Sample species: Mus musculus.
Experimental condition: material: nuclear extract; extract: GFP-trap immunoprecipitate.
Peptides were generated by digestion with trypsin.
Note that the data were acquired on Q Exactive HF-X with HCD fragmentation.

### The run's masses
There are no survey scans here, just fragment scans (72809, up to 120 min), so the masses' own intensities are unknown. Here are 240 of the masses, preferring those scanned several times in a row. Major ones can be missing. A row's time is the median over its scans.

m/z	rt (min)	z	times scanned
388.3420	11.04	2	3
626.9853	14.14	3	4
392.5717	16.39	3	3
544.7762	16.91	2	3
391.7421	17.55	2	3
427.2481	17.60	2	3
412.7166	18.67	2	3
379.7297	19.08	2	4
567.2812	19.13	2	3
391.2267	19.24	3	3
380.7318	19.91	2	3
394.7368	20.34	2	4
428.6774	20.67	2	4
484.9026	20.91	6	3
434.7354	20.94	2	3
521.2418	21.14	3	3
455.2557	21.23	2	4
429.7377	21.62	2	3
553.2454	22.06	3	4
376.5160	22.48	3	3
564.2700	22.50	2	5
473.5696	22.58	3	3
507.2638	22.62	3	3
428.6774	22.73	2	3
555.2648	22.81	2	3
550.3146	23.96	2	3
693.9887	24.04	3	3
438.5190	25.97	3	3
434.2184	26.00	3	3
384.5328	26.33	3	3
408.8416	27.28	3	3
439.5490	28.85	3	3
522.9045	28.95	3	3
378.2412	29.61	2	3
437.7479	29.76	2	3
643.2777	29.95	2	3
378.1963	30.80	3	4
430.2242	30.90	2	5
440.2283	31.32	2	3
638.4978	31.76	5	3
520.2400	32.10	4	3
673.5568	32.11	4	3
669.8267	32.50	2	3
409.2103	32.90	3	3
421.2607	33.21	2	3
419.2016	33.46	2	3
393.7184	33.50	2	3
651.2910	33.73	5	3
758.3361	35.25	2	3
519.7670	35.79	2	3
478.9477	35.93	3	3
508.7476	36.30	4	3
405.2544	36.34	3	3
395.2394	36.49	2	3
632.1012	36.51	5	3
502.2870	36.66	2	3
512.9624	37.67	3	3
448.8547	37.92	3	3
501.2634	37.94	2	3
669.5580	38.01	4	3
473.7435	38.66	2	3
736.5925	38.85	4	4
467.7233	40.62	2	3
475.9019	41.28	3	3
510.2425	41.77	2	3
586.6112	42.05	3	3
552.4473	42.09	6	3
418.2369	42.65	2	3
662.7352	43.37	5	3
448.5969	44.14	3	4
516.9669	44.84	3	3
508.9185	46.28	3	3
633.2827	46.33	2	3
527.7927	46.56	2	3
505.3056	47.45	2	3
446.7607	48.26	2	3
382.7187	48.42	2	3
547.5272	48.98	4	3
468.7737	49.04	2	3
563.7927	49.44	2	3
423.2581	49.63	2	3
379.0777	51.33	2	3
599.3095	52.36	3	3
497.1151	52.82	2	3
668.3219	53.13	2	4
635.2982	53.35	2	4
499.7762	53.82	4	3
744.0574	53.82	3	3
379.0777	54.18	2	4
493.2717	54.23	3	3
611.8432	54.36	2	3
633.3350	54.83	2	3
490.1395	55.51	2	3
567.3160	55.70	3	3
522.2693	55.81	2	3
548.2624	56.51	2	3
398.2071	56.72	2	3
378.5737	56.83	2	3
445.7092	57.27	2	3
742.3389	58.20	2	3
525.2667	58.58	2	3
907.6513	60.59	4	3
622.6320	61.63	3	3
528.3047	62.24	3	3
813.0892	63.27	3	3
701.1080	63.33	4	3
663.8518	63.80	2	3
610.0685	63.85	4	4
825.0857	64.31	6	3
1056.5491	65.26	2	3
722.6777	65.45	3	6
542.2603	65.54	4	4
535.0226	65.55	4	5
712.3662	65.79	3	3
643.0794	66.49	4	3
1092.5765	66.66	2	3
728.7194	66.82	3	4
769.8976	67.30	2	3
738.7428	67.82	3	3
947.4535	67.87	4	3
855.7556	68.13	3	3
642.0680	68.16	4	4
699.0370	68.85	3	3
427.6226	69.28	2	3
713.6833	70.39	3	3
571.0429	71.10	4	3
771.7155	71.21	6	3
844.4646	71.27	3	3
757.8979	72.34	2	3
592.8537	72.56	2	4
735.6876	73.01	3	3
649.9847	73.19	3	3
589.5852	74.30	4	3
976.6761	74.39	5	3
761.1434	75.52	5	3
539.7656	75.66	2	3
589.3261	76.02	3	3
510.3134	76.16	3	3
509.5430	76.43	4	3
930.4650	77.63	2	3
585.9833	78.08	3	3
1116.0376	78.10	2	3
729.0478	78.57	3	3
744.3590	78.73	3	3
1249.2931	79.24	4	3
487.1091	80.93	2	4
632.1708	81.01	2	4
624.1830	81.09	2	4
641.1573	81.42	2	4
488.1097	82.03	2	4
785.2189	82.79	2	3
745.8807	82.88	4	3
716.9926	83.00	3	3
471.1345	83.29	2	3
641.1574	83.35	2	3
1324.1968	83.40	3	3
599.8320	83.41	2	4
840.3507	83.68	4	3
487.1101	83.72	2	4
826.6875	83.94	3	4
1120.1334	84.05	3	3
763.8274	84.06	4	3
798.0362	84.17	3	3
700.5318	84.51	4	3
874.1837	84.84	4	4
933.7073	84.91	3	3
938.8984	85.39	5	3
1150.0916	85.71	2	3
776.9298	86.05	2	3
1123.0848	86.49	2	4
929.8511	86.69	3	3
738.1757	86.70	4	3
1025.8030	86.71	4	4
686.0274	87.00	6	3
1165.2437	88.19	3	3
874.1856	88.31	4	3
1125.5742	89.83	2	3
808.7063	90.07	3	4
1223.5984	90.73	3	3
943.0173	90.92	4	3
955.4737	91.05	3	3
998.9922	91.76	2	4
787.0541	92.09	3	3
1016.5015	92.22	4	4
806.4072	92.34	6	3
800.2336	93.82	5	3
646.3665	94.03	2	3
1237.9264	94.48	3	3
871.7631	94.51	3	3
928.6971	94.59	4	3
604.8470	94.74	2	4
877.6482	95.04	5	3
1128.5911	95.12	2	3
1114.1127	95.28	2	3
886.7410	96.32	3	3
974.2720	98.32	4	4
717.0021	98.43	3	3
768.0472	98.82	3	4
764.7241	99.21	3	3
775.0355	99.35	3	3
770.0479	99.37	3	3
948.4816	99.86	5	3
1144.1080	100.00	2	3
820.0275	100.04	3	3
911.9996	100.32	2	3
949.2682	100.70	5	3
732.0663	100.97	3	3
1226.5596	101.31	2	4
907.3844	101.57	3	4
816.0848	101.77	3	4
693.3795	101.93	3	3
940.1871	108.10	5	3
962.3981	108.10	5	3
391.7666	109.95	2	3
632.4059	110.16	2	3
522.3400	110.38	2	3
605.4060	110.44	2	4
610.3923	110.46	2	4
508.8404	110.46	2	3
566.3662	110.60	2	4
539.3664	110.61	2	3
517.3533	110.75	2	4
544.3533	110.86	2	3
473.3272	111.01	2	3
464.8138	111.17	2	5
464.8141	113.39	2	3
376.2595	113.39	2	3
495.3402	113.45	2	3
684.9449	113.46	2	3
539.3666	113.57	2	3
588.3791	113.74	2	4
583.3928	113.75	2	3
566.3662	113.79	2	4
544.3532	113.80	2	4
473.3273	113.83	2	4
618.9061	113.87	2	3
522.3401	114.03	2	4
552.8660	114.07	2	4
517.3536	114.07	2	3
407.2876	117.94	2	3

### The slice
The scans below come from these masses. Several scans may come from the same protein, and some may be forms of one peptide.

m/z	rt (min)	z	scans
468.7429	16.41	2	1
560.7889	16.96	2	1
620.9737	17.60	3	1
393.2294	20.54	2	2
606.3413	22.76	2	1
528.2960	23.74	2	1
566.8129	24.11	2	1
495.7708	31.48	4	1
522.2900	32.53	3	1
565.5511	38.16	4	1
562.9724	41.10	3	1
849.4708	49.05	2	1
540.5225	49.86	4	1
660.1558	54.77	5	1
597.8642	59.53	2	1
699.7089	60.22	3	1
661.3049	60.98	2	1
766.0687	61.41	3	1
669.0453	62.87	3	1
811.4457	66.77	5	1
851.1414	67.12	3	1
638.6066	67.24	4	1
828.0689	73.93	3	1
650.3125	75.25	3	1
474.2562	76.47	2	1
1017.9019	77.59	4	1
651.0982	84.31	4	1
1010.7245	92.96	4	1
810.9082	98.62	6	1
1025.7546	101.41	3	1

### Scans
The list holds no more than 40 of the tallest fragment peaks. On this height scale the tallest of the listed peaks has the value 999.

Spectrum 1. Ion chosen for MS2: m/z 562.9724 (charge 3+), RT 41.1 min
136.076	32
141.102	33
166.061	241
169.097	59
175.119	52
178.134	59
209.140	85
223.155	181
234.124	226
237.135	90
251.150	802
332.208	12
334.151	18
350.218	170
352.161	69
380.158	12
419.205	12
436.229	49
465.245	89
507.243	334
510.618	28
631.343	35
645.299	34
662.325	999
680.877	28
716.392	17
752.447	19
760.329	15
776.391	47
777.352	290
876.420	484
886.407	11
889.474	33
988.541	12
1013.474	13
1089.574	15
Fragment ions: 175.119 = y1, 436.229 = y7-H2O 2+, 631.343 = y11 2+, 680.877 = y12 2+, 716.392 = y13 2+, 776.391 = y6, 889.474 = y7, 988.541 = y8, 1089.574 = y9
Ranked matches:
#1 ASPAVTATVLSQEKER [90%]
Another precursor seems to contribute: LHVDPENFR (2+, m/z 563.79): 251.150 = b2, 350.218 = b3, 465.245 = b4, 662.325 = y5, 777.352 = y6, 876.420 = y7, 1013.474 = y8

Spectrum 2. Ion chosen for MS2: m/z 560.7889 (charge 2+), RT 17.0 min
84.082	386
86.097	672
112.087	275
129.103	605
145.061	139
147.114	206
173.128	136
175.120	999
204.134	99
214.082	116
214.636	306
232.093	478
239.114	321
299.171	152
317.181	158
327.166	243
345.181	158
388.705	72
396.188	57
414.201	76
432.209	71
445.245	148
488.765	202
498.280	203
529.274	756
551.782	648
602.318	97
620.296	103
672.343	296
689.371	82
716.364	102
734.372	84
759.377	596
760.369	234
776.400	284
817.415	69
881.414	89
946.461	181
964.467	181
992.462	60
Fragment ions: 86.097 = imm L/I, 112.087 = imm R-NH3, 145.061 = b2, 175.120 = y1, 214.082 = b3-H2O, 232.093 = b3, 317.181 = a4, 327.166 = b4-H2O, 345.181 = b4, 388.705 = y7 2+, 414.201 = b5-H2O, 432.209 = b5, 445.245 = y8 2+, 488.765 = y9 2+, 498.280 = y4-NH3, 551.782 = precursor-H2O 2+, 672.343 = y6-NH3, 689.371 = y6, 759.377 = y7-NH3, 776.400 = y7, 946.461 = b10
Ranked matches:
#1 SGSISSSPSRR [99%]

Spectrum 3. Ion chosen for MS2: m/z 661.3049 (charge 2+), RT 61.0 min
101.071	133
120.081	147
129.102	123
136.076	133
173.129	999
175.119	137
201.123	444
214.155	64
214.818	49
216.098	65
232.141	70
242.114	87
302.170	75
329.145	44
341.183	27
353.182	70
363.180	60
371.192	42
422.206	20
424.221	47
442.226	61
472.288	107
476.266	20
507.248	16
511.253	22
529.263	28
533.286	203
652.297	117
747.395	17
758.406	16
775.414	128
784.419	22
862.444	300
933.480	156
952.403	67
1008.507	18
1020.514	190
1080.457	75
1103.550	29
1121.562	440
Fragment ions: -
Ranked matches: no peptide assigned
A peptide near this m/z would explain some peaks: TVTSASIEGLMGR (2+, m/z 661.34): 175.119 = y1, 201.123 = b2, 232.141 = y2, 302.170 = b3, 363.180 = y3, 476.266 = y4, 533.286 = y5, 775.414 = y7, 862.444 = y8, 933.480 = y9, 1020.514 = y10, 1121.562 = y11

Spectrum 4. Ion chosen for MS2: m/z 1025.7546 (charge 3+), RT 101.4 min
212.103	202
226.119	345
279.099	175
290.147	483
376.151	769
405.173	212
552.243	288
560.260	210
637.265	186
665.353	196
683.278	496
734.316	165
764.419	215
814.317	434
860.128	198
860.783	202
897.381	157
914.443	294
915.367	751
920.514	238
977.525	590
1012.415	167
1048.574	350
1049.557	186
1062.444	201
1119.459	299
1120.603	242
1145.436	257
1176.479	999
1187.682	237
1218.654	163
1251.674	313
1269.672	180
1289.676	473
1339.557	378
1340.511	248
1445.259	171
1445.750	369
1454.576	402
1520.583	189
Fragment ions: -
Ranked matches: not identified

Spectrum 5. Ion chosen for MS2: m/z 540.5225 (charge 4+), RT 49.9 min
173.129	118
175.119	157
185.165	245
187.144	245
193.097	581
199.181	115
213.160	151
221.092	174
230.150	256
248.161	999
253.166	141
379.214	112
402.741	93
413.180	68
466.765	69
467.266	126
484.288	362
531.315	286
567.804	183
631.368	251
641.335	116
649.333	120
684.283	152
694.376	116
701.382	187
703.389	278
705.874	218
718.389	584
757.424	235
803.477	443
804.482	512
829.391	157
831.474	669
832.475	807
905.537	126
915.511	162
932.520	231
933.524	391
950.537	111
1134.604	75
Fragment ions: 193.097 = a2, 221.092 = b2, 567.804 = y11 2+, 694.376 = y14-H2O 2+, 703.389 = y7, 1134.604 = y11
Ranked matches:
#1 GYGYGQGAGTLSTDKGESLGIK [60%]
#2 other [40%]

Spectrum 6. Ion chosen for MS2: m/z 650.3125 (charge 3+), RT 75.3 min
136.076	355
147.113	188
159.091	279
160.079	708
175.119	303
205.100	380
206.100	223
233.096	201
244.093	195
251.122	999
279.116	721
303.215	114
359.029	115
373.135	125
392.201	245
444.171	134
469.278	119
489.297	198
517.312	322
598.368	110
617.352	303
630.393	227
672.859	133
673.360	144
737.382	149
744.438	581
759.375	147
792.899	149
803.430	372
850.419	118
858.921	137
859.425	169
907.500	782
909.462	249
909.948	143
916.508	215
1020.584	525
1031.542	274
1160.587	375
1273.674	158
Fragment ions: 147.113 = y1, 159.091 = imm W, 205.100 = a2, 233.096 = b2, 303.215 = y2, 373.135 = internal DQE, 444.171 = internal DQEA, 489.297 = y3, 617.352 = y4, 803.430 = y5, 916.508 = y6, 1031.542 = y7
Ranked matches:
#1 MTDQEAIQDLWQWRK picked at isotope +1 [80%]
#2 other [20%]

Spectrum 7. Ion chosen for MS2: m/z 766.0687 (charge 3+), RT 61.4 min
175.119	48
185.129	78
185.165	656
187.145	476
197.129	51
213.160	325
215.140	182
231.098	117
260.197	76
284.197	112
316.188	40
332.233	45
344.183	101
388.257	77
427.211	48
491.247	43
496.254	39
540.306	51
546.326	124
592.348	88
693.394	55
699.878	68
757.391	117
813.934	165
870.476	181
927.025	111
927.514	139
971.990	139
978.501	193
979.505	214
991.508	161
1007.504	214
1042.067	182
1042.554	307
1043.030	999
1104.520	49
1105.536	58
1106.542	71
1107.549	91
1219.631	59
Fragment ions: 185.165 = a2, 213.160 = b2, 260.197 = y2, 284.197 = b3, 388.257 = y4, 546.326 = y6, 693.394 = y7, 978.501 = y10, 979.505 = y10 iso1, 1219.631 = b11
Ranked matches:
#1 IVAAETDRLSYVGNNFGTGALK [90%]

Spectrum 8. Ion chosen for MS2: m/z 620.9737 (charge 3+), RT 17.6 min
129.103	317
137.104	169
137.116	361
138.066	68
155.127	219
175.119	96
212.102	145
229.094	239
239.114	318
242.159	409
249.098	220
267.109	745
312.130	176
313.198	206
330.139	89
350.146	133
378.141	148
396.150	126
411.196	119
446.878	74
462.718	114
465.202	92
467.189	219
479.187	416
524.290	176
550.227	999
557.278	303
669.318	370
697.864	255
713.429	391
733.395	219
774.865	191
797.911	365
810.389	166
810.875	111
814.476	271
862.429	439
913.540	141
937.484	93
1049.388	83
Fragment ions: 137.116 = y1-H2O, 155.127 = y1, 212.102 = internal NP, 239.114 = a2, 242.159 = y2, 249.098 = b2-H2O, 267.109 = b2, 313.198 = y3, 378.141 = b3-H2O, 396.150 = b3, 462.718 = b8 2+, 467.189 = b4, 524.290 = y5, 669.318 = b12 2+, 697.864 = y13 2+, 733.395 = y14 2+, 774.865 = b14 2+, 797.911 = y15 2+, 810.389 = b15 2+, 862.429 = y16 2+, 937.484 = y9
Ranked matches:
#1 HEEAPGHR[Label:13C(6)15N(4)]PTTNPNASK[Label:13C(6)15N(2)] [99%]

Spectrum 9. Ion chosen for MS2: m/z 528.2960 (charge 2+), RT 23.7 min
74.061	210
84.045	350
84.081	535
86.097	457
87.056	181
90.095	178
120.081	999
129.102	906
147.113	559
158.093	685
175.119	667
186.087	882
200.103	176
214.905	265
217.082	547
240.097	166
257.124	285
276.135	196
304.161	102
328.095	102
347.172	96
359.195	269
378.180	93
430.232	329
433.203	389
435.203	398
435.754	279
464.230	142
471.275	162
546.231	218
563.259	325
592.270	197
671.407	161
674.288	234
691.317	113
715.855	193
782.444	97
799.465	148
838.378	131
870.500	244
Fragment ions: 84.045 = imm Q-NH3, 84.081 = imm K-NH3, 86.097 = imm L/I, 87.056 = a1, 129.102 = y1-H2O, 147.113 = y1, 158.093 = a2, 186.087 = b2, 240.097 = b3-NH3, 257.124 = b3, 359.195 = y3, 430.232 = y4, 435.754 = y8 2+, 471.275 = y9 2+, 671.407 = y6, 782.444 = y7-NH3, 799.465 = y7, 870.500 = y8
Ranked matches:
#1 NAAQLKAPDK [99%]

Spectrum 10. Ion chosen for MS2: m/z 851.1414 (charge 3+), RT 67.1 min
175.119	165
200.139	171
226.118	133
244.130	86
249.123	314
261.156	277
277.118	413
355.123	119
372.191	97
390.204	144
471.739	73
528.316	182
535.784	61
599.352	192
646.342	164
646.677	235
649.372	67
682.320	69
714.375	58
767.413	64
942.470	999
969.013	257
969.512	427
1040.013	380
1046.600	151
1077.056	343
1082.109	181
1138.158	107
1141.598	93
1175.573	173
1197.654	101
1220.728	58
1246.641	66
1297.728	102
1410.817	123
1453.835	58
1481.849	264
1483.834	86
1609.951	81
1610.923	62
Fragment ions: 200.139 = internal AK, 244.130 = y2-NH3, 249.123 = a2, 261.156 = y2, 277.118 = b2, 372.191 = b3-H2O, 390.204 = b3, 471.739 = y9 2+, 528.316 = y5, 535.784 = y10 2+, 599.352 = y6, 649.372 = b13 2+, 714.375 = y7, 942.470 = y9, 1138.158 = y23 2+, 1141.598 = y11, 1297.728 = b13, 1410.817 = b14, 1481.849 = b15, 1609.951 = b16
Ranked matches:
#1 EFLAGAARPGLLTLAKPMDAPAVNK [90%]

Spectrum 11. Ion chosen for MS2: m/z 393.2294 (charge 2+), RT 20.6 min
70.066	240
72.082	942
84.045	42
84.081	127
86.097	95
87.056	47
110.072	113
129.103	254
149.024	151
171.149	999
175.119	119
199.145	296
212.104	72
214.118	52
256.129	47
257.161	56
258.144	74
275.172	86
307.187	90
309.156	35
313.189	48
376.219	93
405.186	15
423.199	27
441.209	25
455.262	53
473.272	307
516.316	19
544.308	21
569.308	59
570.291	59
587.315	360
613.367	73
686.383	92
Fragment ions: 70.066 = imm P, 72.082 = imm V, 84.045 = imm Q-NH3, 84.081 = imm K-NH3, 129.103 = y1-H2O, 214.118 = internal AAA, 257.161 = y2-H2O, 258.144 = y2-NH3, 275.172 = y2, 313.189 = b4, 376.219 = y3, 455.262 = y4-H2O, 473.272 = y4, 544.308 = y5, 686.383 = y7
Ranked matches:
#1 VAAAPTQK [99%]

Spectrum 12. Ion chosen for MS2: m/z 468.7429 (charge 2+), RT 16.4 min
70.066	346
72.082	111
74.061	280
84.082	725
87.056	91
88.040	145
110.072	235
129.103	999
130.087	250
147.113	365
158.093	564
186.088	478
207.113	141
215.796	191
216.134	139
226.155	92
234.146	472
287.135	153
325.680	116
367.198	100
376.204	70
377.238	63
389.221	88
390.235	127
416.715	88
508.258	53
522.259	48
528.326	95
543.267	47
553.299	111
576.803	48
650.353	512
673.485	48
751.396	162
Fragment ions: 70.066 = imm P, 74.061 = imm T, 84.082 = imm K-NH3, 87.056 = a1, 88.040 = imm D, 129.103 = y1-H2O, 130.087 = y1-NH3, 147.113 = y1, 158.093 = a2, 186.088 = b2, 287.135 = b3, 325.680 = y5 2+, 367.198 = y6-H2O 2+, 376.204 = y6 2+, 389.221 = internal PYK, 390.235 = y3, 553.299 = y4, 650.353 = y5, 751.396 = y6
Ranked matches:
#1 NATPYKDK [99%]

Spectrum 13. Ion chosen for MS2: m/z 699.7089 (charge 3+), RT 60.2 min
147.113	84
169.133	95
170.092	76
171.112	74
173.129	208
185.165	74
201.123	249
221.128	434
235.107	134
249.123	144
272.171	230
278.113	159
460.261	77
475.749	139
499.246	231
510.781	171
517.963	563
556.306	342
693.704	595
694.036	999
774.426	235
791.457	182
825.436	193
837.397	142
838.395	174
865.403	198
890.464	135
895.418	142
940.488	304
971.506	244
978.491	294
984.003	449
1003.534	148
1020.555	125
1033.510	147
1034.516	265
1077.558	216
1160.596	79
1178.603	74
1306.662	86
Fragment ions: 173.129 = a2, 201.123 = b2, 272.171 = y2, 460.261 = y7 2+, 510.781 = y8 2+, 693.704 = precursor-H2O 3+, 694.036 = precursor-NH3 3+, 774.426 = y6-NH3, 791.457 = y6, 825.436 = y13-NH3 2+, 865.403 = b7, 940.488 = y15-NH3 2+, 978.491 = b8, 984.003 = y16-NH3 2+, 1003.534 = y8-NH3, 1020.555 = y8, 1077.558 = b9, 1160.596 = b10-H2O, 1178.603 = b10, 1306.662 = b11
Ranked matches:
#1 LSTEDRYIVTQYSLRPR [90%]

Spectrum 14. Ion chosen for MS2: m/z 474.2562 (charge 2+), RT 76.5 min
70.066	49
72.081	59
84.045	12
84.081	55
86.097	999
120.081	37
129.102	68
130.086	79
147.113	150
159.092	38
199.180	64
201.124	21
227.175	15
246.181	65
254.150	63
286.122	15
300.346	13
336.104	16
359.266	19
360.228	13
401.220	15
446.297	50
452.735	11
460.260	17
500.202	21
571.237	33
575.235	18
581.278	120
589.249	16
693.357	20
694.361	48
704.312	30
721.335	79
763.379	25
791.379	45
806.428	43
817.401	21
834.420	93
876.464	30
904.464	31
Fragment ions: 72.081 = imm V, 84.045 = imm E-H2O, 84.081 = imm K-NH3, 86.097 = imm L/I, 129.102 = y1-H2O, 130.086 = y1-NH3, 147.113 = y1, 246.181 = y2, 763.379 = y6, 876.464 = y7
Ranked matches:
#1 ALNEHHVK [80%]
#2 other [20%]

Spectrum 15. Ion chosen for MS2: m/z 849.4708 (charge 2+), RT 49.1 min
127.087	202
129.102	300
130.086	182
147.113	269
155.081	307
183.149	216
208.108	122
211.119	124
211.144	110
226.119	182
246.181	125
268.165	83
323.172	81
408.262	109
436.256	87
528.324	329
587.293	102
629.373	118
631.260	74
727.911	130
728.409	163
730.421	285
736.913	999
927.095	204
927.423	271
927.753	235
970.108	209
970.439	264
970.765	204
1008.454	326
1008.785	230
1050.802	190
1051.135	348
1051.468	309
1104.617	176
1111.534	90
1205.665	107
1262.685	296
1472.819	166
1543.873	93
Fragment ions: 127.087 = a2, 129.102 = y1-H2O, 130.086 = y1-NH3, 147.113 = y1, 155.081 = b2, 183.149 = internal PL-CO, 208.108 = b3-H2O, 211.144 = internal PL, 226.119 = b3, 268.165 = internal PLG, 323.172 = b4, 408.262 = a5, 436.256 = b5, 528.324 = y4, 629.373 = y5, 727.911 = y13-H2O 2+, 728.409 = y13-H2O 2+ iso1, 730.421 = y6, 736.913 = y13 2+, 1104.617 = y9, 1205.665 = y10, 1262.685 = y11, 1472.819 = y13
Ranked matches:
#1 GPAPLGTFQVTTPQRK [99%]

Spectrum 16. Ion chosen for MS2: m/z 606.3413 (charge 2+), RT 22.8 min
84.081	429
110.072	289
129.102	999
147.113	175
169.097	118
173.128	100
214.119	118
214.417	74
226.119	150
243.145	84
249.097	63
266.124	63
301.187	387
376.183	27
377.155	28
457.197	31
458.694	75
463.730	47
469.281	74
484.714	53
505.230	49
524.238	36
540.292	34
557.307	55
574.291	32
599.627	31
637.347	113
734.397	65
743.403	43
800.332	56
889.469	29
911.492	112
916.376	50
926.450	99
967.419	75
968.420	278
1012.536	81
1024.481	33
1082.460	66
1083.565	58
Fragment ions: 84.081 = imm K-NH3, 129.102 = y1-H2O, 147.113 = y1, 301.187 = y3, 469.281 = y5, 743.403 = b9, 911.492 = b11, 1012.536 = y12, 1083.565 = y13
Ranked matches:
#1 KAAGGAVSTPAPGK [90%]

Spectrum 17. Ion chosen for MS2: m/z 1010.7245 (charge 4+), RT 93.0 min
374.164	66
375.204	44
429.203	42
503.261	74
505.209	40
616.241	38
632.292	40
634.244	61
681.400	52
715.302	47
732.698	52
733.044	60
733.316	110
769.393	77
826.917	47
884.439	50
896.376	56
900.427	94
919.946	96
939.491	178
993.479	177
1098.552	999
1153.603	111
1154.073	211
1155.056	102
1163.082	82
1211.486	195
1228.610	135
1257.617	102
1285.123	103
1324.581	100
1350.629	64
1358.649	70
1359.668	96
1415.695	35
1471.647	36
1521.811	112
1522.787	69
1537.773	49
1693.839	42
Fragment ions: 374.164 = b4, 375.204 = internal LFN, 503.261 = y4, 505.209 = b5, 616.241 = b6-H2O, 632.292 = y5, 634.244 = b6, 715.302 = b7-H2O, 732.698 = y19 3+, 733.316 = b7, 769.393 = y13 2+, 826.917 = y14 2+, 884.439 = y15 2+, 896.376 = b8, 919.946 = y16 2+, 939.491 = y8, 993.479 = y17 2+, 1098.552 = y19 2+, 1154.073 = y20-NH3 2+, 1211.486 = b11, 1285.123 = y22 2+, 1324.581 = b12, 1358.649 = y23 2+, 1471.647 = b13, 1537.773 = y13
Ranked matches:
#1 TSGQMEVYDAELFNMQPLFADDAIEREPPLENQNK [99%]

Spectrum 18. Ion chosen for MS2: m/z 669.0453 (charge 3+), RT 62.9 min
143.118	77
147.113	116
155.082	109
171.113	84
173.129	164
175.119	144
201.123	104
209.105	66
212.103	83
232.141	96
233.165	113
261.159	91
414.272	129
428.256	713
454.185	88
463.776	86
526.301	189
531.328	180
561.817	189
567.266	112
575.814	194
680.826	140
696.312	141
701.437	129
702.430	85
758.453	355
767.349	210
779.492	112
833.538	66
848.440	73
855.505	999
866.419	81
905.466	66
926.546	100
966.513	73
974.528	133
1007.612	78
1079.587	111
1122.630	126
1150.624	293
Fragment ions: 143.118 = internal LG-CO, 155.082 = internal PG, 171.113 = internal LG, 173.129 = internal LS-CO, 175.119 = y1, 201.123 = internal LS, 212.103 = internal PGG, 232.141 = y2, 428.256 = y9 2+, 463.776 = y10 2+, 531.328 = y5, 575.814 = b11 2+, 701.437 = y7, 702.430 = y15 2+, 758.453 = y8, 855.505 = y9, 926.546 = y10, 966.513 = b9, 1079.587 = b10, 1122.630 = a11, 1150.624 = b11
Ranked matches:
#1 DSDKRPPLGLAPGGLSLVGR [90%]

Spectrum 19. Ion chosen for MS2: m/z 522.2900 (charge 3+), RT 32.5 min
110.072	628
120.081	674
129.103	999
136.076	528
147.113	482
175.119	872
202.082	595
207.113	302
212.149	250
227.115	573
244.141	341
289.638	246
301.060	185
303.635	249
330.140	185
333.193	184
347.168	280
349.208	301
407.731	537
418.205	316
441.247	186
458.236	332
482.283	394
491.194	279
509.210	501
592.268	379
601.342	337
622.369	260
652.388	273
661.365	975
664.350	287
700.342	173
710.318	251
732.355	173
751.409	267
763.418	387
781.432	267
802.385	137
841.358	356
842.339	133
Fragment ions: 175.119 = y1, 227.115 = b2-NH3, 244.141 = b2, 407.731 = y7 2+, 441.247 = y12 3+, 622.369 = b6, 661.365 = y12 2+, 751.409 = b7
Ranked matches:
#1 SRPPALEPERSLGR [90%]

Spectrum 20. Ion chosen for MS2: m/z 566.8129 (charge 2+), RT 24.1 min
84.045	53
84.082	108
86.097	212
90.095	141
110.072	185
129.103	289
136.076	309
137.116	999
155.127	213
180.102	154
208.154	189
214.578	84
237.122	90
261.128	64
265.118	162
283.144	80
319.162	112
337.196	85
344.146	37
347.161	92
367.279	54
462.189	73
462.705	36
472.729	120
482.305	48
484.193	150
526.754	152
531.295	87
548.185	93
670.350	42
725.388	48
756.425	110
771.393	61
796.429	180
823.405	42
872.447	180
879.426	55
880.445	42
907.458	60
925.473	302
Fragment ions: 84.045 = imm E-H2O, 86.097 = imm L/I, 137.116 = y1-H2O, 155.127 = y1, 208.154 = b2, 337.196 = b3, 344.146 = internal DDL, 367.279 = y3, 482.305 = y4, 531.295 = y9 2+, 725.388 = y6, 796.429 = y7, 879.426 = b8, 907.458 = y8-H2O, 925.473 = y8
Ranked matches:
#1 AK[Label:13C(6)15N(2)]EAQDDLVK[Label:13C(6)15N(2)] [99%]

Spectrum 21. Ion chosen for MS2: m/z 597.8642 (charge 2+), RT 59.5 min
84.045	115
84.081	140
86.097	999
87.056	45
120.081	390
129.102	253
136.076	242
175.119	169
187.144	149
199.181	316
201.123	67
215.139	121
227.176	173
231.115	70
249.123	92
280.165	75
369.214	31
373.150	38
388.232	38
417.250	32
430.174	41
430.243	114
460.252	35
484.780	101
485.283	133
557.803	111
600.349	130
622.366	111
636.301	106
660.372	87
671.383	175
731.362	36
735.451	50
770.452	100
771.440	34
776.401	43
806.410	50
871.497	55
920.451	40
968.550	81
Fragment ions: 86.097 = imm L/I, 175.119 = y1, 199.181 = a2, 201.123 = internal TV, 227.176 = b2, 369.214 = internal PTVA, 430.243 = y4, 484.780 = y10 2+, 600.349 = y6, 671.383 = y7, 770.452 = y8, 871.497 = y9, 968.550 = y10
Ranked matches:
#1 LLPTVAGIPASR [99%]

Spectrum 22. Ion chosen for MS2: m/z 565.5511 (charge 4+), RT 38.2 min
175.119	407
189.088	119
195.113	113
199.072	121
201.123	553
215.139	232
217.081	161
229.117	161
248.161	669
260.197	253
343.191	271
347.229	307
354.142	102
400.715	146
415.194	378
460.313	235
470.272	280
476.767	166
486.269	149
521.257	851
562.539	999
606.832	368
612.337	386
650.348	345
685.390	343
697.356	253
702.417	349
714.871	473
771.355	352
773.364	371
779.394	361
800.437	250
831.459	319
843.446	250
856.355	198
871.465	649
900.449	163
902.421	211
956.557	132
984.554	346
Fragment ions: 248.161 = y2, 347.229 = y3, 415.194 = b3, 460.313 = y4, 476.767 = b8-H2O 2+, 606.832 = b10 2+, 650.348 = b11 2+, 685.390 = y6-NH3, 702.417 = y6, 714.871 = b12 2+, 779.394 = b13 2+, 831.459 = y7, 900.449 = b15 2+
Ranked matches:
#1 REEVKAKEIESEEQNLVTK [90%]

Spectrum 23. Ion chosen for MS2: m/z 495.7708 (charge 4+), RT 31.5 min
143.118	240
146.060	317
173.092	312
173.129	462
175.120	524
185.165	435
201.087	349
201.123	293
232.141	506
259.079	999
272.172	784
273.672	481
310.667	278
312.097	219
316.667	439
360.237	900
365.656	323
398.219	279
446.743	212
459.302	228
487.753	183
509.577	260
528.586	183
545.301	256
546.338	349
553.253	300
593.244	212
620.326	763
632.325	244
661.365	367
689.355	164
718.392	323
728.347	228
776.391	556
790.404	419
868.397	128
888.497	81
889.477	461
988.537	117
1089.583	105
Relative to scan 1, the neutral mass is about 293.16 Da heavier. The peaks in common include scan 1's y1, y6, y7, y8 and y9.
Fragment ions: 175.120 = y1, 310.667 = b6 2+, 487.753 = b10-H2O 2+, 545.301 = y9 2+, 620.326 = b6, 689.355 = y5, 776.391 = y6, 889.477 = y7, 988.537 = y8, 1089.583 = y9
Ranked matches:
#1 HRASPAVTATVLSQEKER [90%]

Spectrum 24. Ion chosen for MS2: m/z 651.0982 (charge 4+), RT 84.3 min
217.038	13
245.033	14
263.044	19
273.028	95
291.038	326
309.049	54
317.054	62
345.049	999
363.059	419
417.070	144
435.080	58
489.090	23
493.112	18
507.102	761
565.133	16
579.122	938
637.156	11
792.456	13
Fragment ions: 792.456 = y14 2+
Ranked matches:
#1 QMGVTEWSVNGSPIDTLREILKK [60%]
#2 other [40%]

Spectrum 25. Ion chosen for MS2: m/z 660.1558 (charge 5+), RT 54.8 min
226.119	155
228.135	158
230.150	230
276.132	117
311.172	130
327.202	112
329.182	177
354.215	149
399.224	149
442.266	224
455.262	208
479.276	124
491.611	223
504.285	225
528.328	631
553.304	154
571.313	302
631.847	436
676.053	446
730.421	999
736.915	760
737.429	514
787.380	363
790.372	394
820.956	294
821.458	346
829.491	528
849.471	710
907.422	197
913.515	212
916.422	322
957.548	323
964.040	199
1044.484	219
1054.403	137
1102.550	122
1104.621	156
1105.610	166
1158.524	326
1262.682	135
Against scan 15, this peptide measures about 1598.82 Da heavier. Shared peaks include that scan's y4, y6, y9, y11 and y13 2+.
Fragment ions: 226.119 = internal PQ, 228.135 = internal NL, 230.150 = internal TK, 276.132 = internal FQ, 311.172 = b3-H2O, 327.202 = internal NLV, 329.182 = b3, 354.215 = internal KGPA, 399.224 = internal VTTP, 442.266 = b4, 455.262 = internal QNLV, 479.276 = y8 2+, 491.611 = y13 3+, 528.328 = y4, 553.304 = b5-H2O, 571.313 = b5, 631.847 = y11 2+, 676.053 = y19 3+, 730.421 = y6, 736.915 = y13 2+, 787.380 = b7, 820.956 = y15 2+, 821.458 = y15 2+ iso1, 829.491 = y7, 849.471 = y16 2+, 913.515 = y17 2+, 916.422 = b8, 957.548 = y8, 964.040 = y18 2+, 1044.484 = b9, 1104.621 = y9, 1158.524 = b10, 1262.682 = y11
Ranked matches:
#1 AKEIESEEQNLVTKGPAPLGTFQVTTPQRK [99%]

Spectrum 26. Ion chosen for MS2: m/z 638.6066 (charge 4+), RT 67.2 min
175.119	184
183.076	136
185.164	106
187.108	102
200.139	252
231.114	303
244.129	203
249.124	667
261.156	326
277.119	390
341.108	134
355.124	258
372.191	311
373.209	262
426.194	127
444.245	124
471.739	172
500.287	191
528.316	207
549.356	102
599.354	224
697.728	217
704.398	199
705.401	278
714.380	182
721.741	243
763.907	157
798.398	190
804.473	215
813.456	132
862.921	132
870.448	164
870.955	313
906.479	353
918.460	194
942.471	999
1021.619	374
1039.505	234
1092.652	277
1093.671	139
The same neutral mass as scan 10, in a different charge state and at about the same time. Shared peaks include that scan's b2, y2, y5, y6, y7, y9 and y9 2+.
Fragment ions: 244.129 = y2-NH3, 249.124 = a2, 261.156 = y2, 277.119 = b2, 372.191 = b3-H2O, 471.739 = y9 2+, 528.316 = y5, 599.354 = y6, 697.728 = y21 3+, 714.380 = y7, 942.471 = y9
Ranked matches:
#1 EFLAGAARPGLLTLAKPMDAPAVNK [90%]

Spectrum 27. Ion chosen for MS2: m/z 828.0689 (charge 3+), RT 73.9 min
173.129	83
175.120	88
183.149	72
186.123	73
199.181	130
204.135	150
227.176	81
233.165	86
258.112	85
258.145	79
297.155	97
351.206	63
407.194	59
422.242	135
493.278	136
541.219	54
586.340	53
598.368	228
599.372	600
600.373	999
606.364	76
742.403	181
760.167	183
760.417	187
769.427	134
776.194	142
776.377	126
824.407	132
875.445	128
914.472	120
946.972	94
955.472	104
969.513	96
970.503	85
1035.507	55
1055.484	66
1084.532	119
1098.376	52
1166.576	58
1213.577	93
Fragment ions: 199.181 = a2, 227.176 = b2, 258.145 = y2-NH3, 297.155 = internal PAQ, 422.242 = y3, 493.278 = y4, 606.364 = y5, 769.427 = y6, 955.472 = b9-H2O, 969.513 = y8, 1084.532 = y9, 1213.577 = y10
Ranked matches:
#1 LLSTVDQESPAQEDAEYLAFQK [90%]

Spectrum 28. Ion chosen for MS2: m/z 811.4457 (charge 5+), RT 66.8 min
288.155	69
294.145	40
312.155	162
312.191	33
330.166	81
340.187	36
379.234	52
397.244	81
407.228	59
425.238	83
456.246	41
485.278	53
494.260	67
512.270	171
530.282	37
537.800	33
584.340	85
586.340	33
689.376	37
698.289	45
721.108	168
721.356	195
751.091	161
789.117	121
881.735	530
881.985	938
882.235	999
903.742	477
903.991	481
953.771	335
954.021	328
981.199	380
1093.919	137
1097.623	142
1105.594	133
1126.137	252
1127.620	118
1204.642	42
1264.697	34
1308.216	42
Fragment ions: 312.155 = b3-H2O, 330.166 = b3, 425.238 = b4-H2O, 512.270 = b5-H2O, 530.282 = b5, 537.800 = y9 2+, 751.091 = y20 3+, 1097.623 = y19 2+, 1105.594 = b23-H2O 2+, 1126.137 = y20 2+
Ranked matches:
#1 ELSLSPITGSKPSAASYLGPVATKRPLQEDRFLPAEVK [60%]
#2 other [40%]

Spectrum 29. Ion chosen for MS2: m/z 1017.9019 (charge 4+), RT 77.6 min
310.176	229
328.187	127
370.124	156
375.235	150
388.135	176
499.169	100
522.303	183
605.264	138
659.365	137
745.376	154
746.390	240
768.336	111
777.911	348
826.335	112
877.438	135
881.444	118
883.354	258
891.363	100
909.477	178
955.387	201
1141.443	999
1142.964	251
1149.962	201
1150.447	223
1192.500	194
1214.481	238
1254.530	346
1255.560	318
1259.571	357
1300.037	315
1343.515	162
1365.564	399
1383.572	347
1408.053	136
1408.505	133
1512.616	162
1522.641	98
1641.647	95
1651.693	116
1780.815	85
Fragment ions: 370.124 = internal EEE-H2O, 375.235 = y3, 388.135 = internal EEE, 522.303 = y4, 605.264 = b5, 659.365 = y5, 746.390 = y6, 768.336 = b6, 826.335 = y13 2+, 877.438 = y7, 883.354 = b7, 955.387 = y15 2+, 1141.443 = b9, 1149.962 = y18 2+, 1214.481 = y19 2+, 1254.530 = b10, 1343.515 = y21 2+, 1365.564 = b11-H2O, 1383.572 = b11, 1408.053 = y22 2+, 1512.616 = b12, 1522.641 = y12, 1641.647 = b13, 1651.693 = y13
Ranked matches:
#1 GRFEDYDEELEEEEEMEEEEEEEEEMSHFSLR [99%]

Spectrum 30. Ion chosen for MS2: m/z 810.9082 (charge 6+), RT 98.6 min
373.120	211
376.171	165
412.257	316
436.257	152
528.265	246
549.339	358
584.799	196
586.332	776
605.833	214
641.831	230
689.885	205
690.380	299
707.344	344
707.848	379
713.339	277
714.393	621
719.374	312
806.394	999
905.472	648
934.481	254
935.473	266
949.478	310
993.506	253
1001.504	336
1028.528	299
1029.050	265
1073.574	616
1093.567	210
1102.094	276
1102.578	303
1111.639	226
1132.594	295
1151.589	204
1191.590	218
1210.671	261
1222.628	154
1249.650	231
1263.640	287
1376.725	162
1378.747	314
Fragment ions: -
Ranked matches: no peptide assigned

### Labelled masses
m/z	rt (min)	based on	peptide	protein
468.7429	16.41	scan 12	NATPYKDK	Lbr
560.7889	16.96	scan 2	SGSISSSPSRR	Lbr
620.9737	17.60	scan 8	HEEAPGHR[Label:13C(6)15N(4)]PTTNPNASK[Label:13C(6)15N(2)]	Csrp1
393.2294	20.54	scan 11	VAAAPTQK	Nolc1
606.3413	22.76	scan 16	KAAGGAVSTPAPGK	Nolc1
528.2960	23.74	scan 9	NAAQLKAPDK	Ndc80
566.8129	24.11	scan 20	AK[Label:13C(6)15N(2)]EAQDDLVK[Label:13C(6)15N(2)]	Ezr
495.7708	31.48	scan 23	HRASPAVTATVLSQEKER	Ncor2
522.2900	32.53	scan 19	SRPPALEPERSLGR	Pcgf6
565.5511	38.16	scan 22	REEVKAKEIESEEQNLVTK	Lbr
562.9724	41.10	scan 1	ASPAVTATVLSQEKER	Ncor2
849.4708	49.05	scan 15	GPAPLGTFQVTTPQRK	Lbr
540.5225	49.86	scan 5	GYGYGQGAGTLSTDKGESLGIK (uncertain)	Csrp1, if the peptide is right
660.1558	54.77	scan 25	AKEIESEEQNLVTKGPAPLGTFQVTTPQRK	Lbr
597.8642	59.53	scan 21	LLPTVAGIPASR	L3mbtl3
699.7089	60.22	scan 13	LSTEDRYIVTQYSLRPR	Lbr
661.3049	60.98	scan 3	no label	-
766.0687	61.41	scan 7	IVAAETDRLSYVGNNFGTGALK	Polr1e
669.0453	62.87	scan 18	DSDKRPPLGLAPGGLSLVGR	Wiz
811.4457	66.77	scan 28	ELSLSPITGSKPSAASYLGPVATKRPLQEDRFLPAEVK (uncertain)	Wiz, if the peptide is right
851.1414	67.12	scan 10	EFLAGAARPGLLTLAKPMDAPAVNK	Wiz
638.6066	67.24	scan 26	EFLAGAARPGLLTLAKPMDAPAVNK	Wiz
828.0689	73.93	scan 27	LLSTVDQESPAQEDAEYLAFQK	Zgpat
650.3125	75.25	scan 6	MTDQEAIQDLWQWRK picked at isotope +1 (uncertain)	Npm1, if the peptide is right
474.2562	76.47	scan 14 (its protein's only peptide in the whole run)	ALNEHHVK (uncertain)	Krr1, if the peptide is right (rests on one peptide)
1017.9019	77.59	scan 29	GRFEDYDEELEEEEEMEEEEEEEEEMSHFSLR	Pcgf6
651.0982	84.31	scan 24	QMGVTEWSVNGSPIDTLREILKK (uncertain)	Wiz, if the peptide is right
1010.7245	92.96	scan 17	TSGQMEVYDAELFNMQPLFADDAIEREPPLENQNK	a variant or close relative of Polr1e
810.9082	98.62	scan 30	no label	-
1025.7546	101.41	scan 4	no label	-

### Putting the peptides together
- Scans 1 and 23: 2 peptides of Nuclear receptor co-repressor 2 (Ncor2, D3Z2J5). These scans cover residues 70-87 of its 1025 residues.
- Scans 2, 12, 13, 15, 22 and 25: 6 peptides of Delta(14)-sterol reductase LBR (Lbr, Q3U9G9). These scans cover residues 65-75, 152-159 and 165-216 of its 626 residues.
- Scans 7 and 17: 2 peptides of DNA-directed RNA polymerase I subunit RPA49 (Polr1e, Q8K202) or of its close relatives.
- Scans 10, 18 and 26: 2 peptides of Widely-interspaced zinc finger motifs (Wiz, F6ZBR8). These scans cover residues 218-242 and 882-901 of its 1059 residues. Scans 24 and 28 may belong here too.
- Scans 11 and 16: 2 peptides of Nucleolar and coiled-body phosphoprotein 1 (Nolc1, E9Q5C9). These scans cover residues 265-272 and 496-509 of its 702 residues.
- Scans 19 and 29: 2 peptides of Polycomb group RING finger protein 6 (Pcgf6, Q99NA9). These scans cover residues 63-76 and 79-110 of its 353 residues.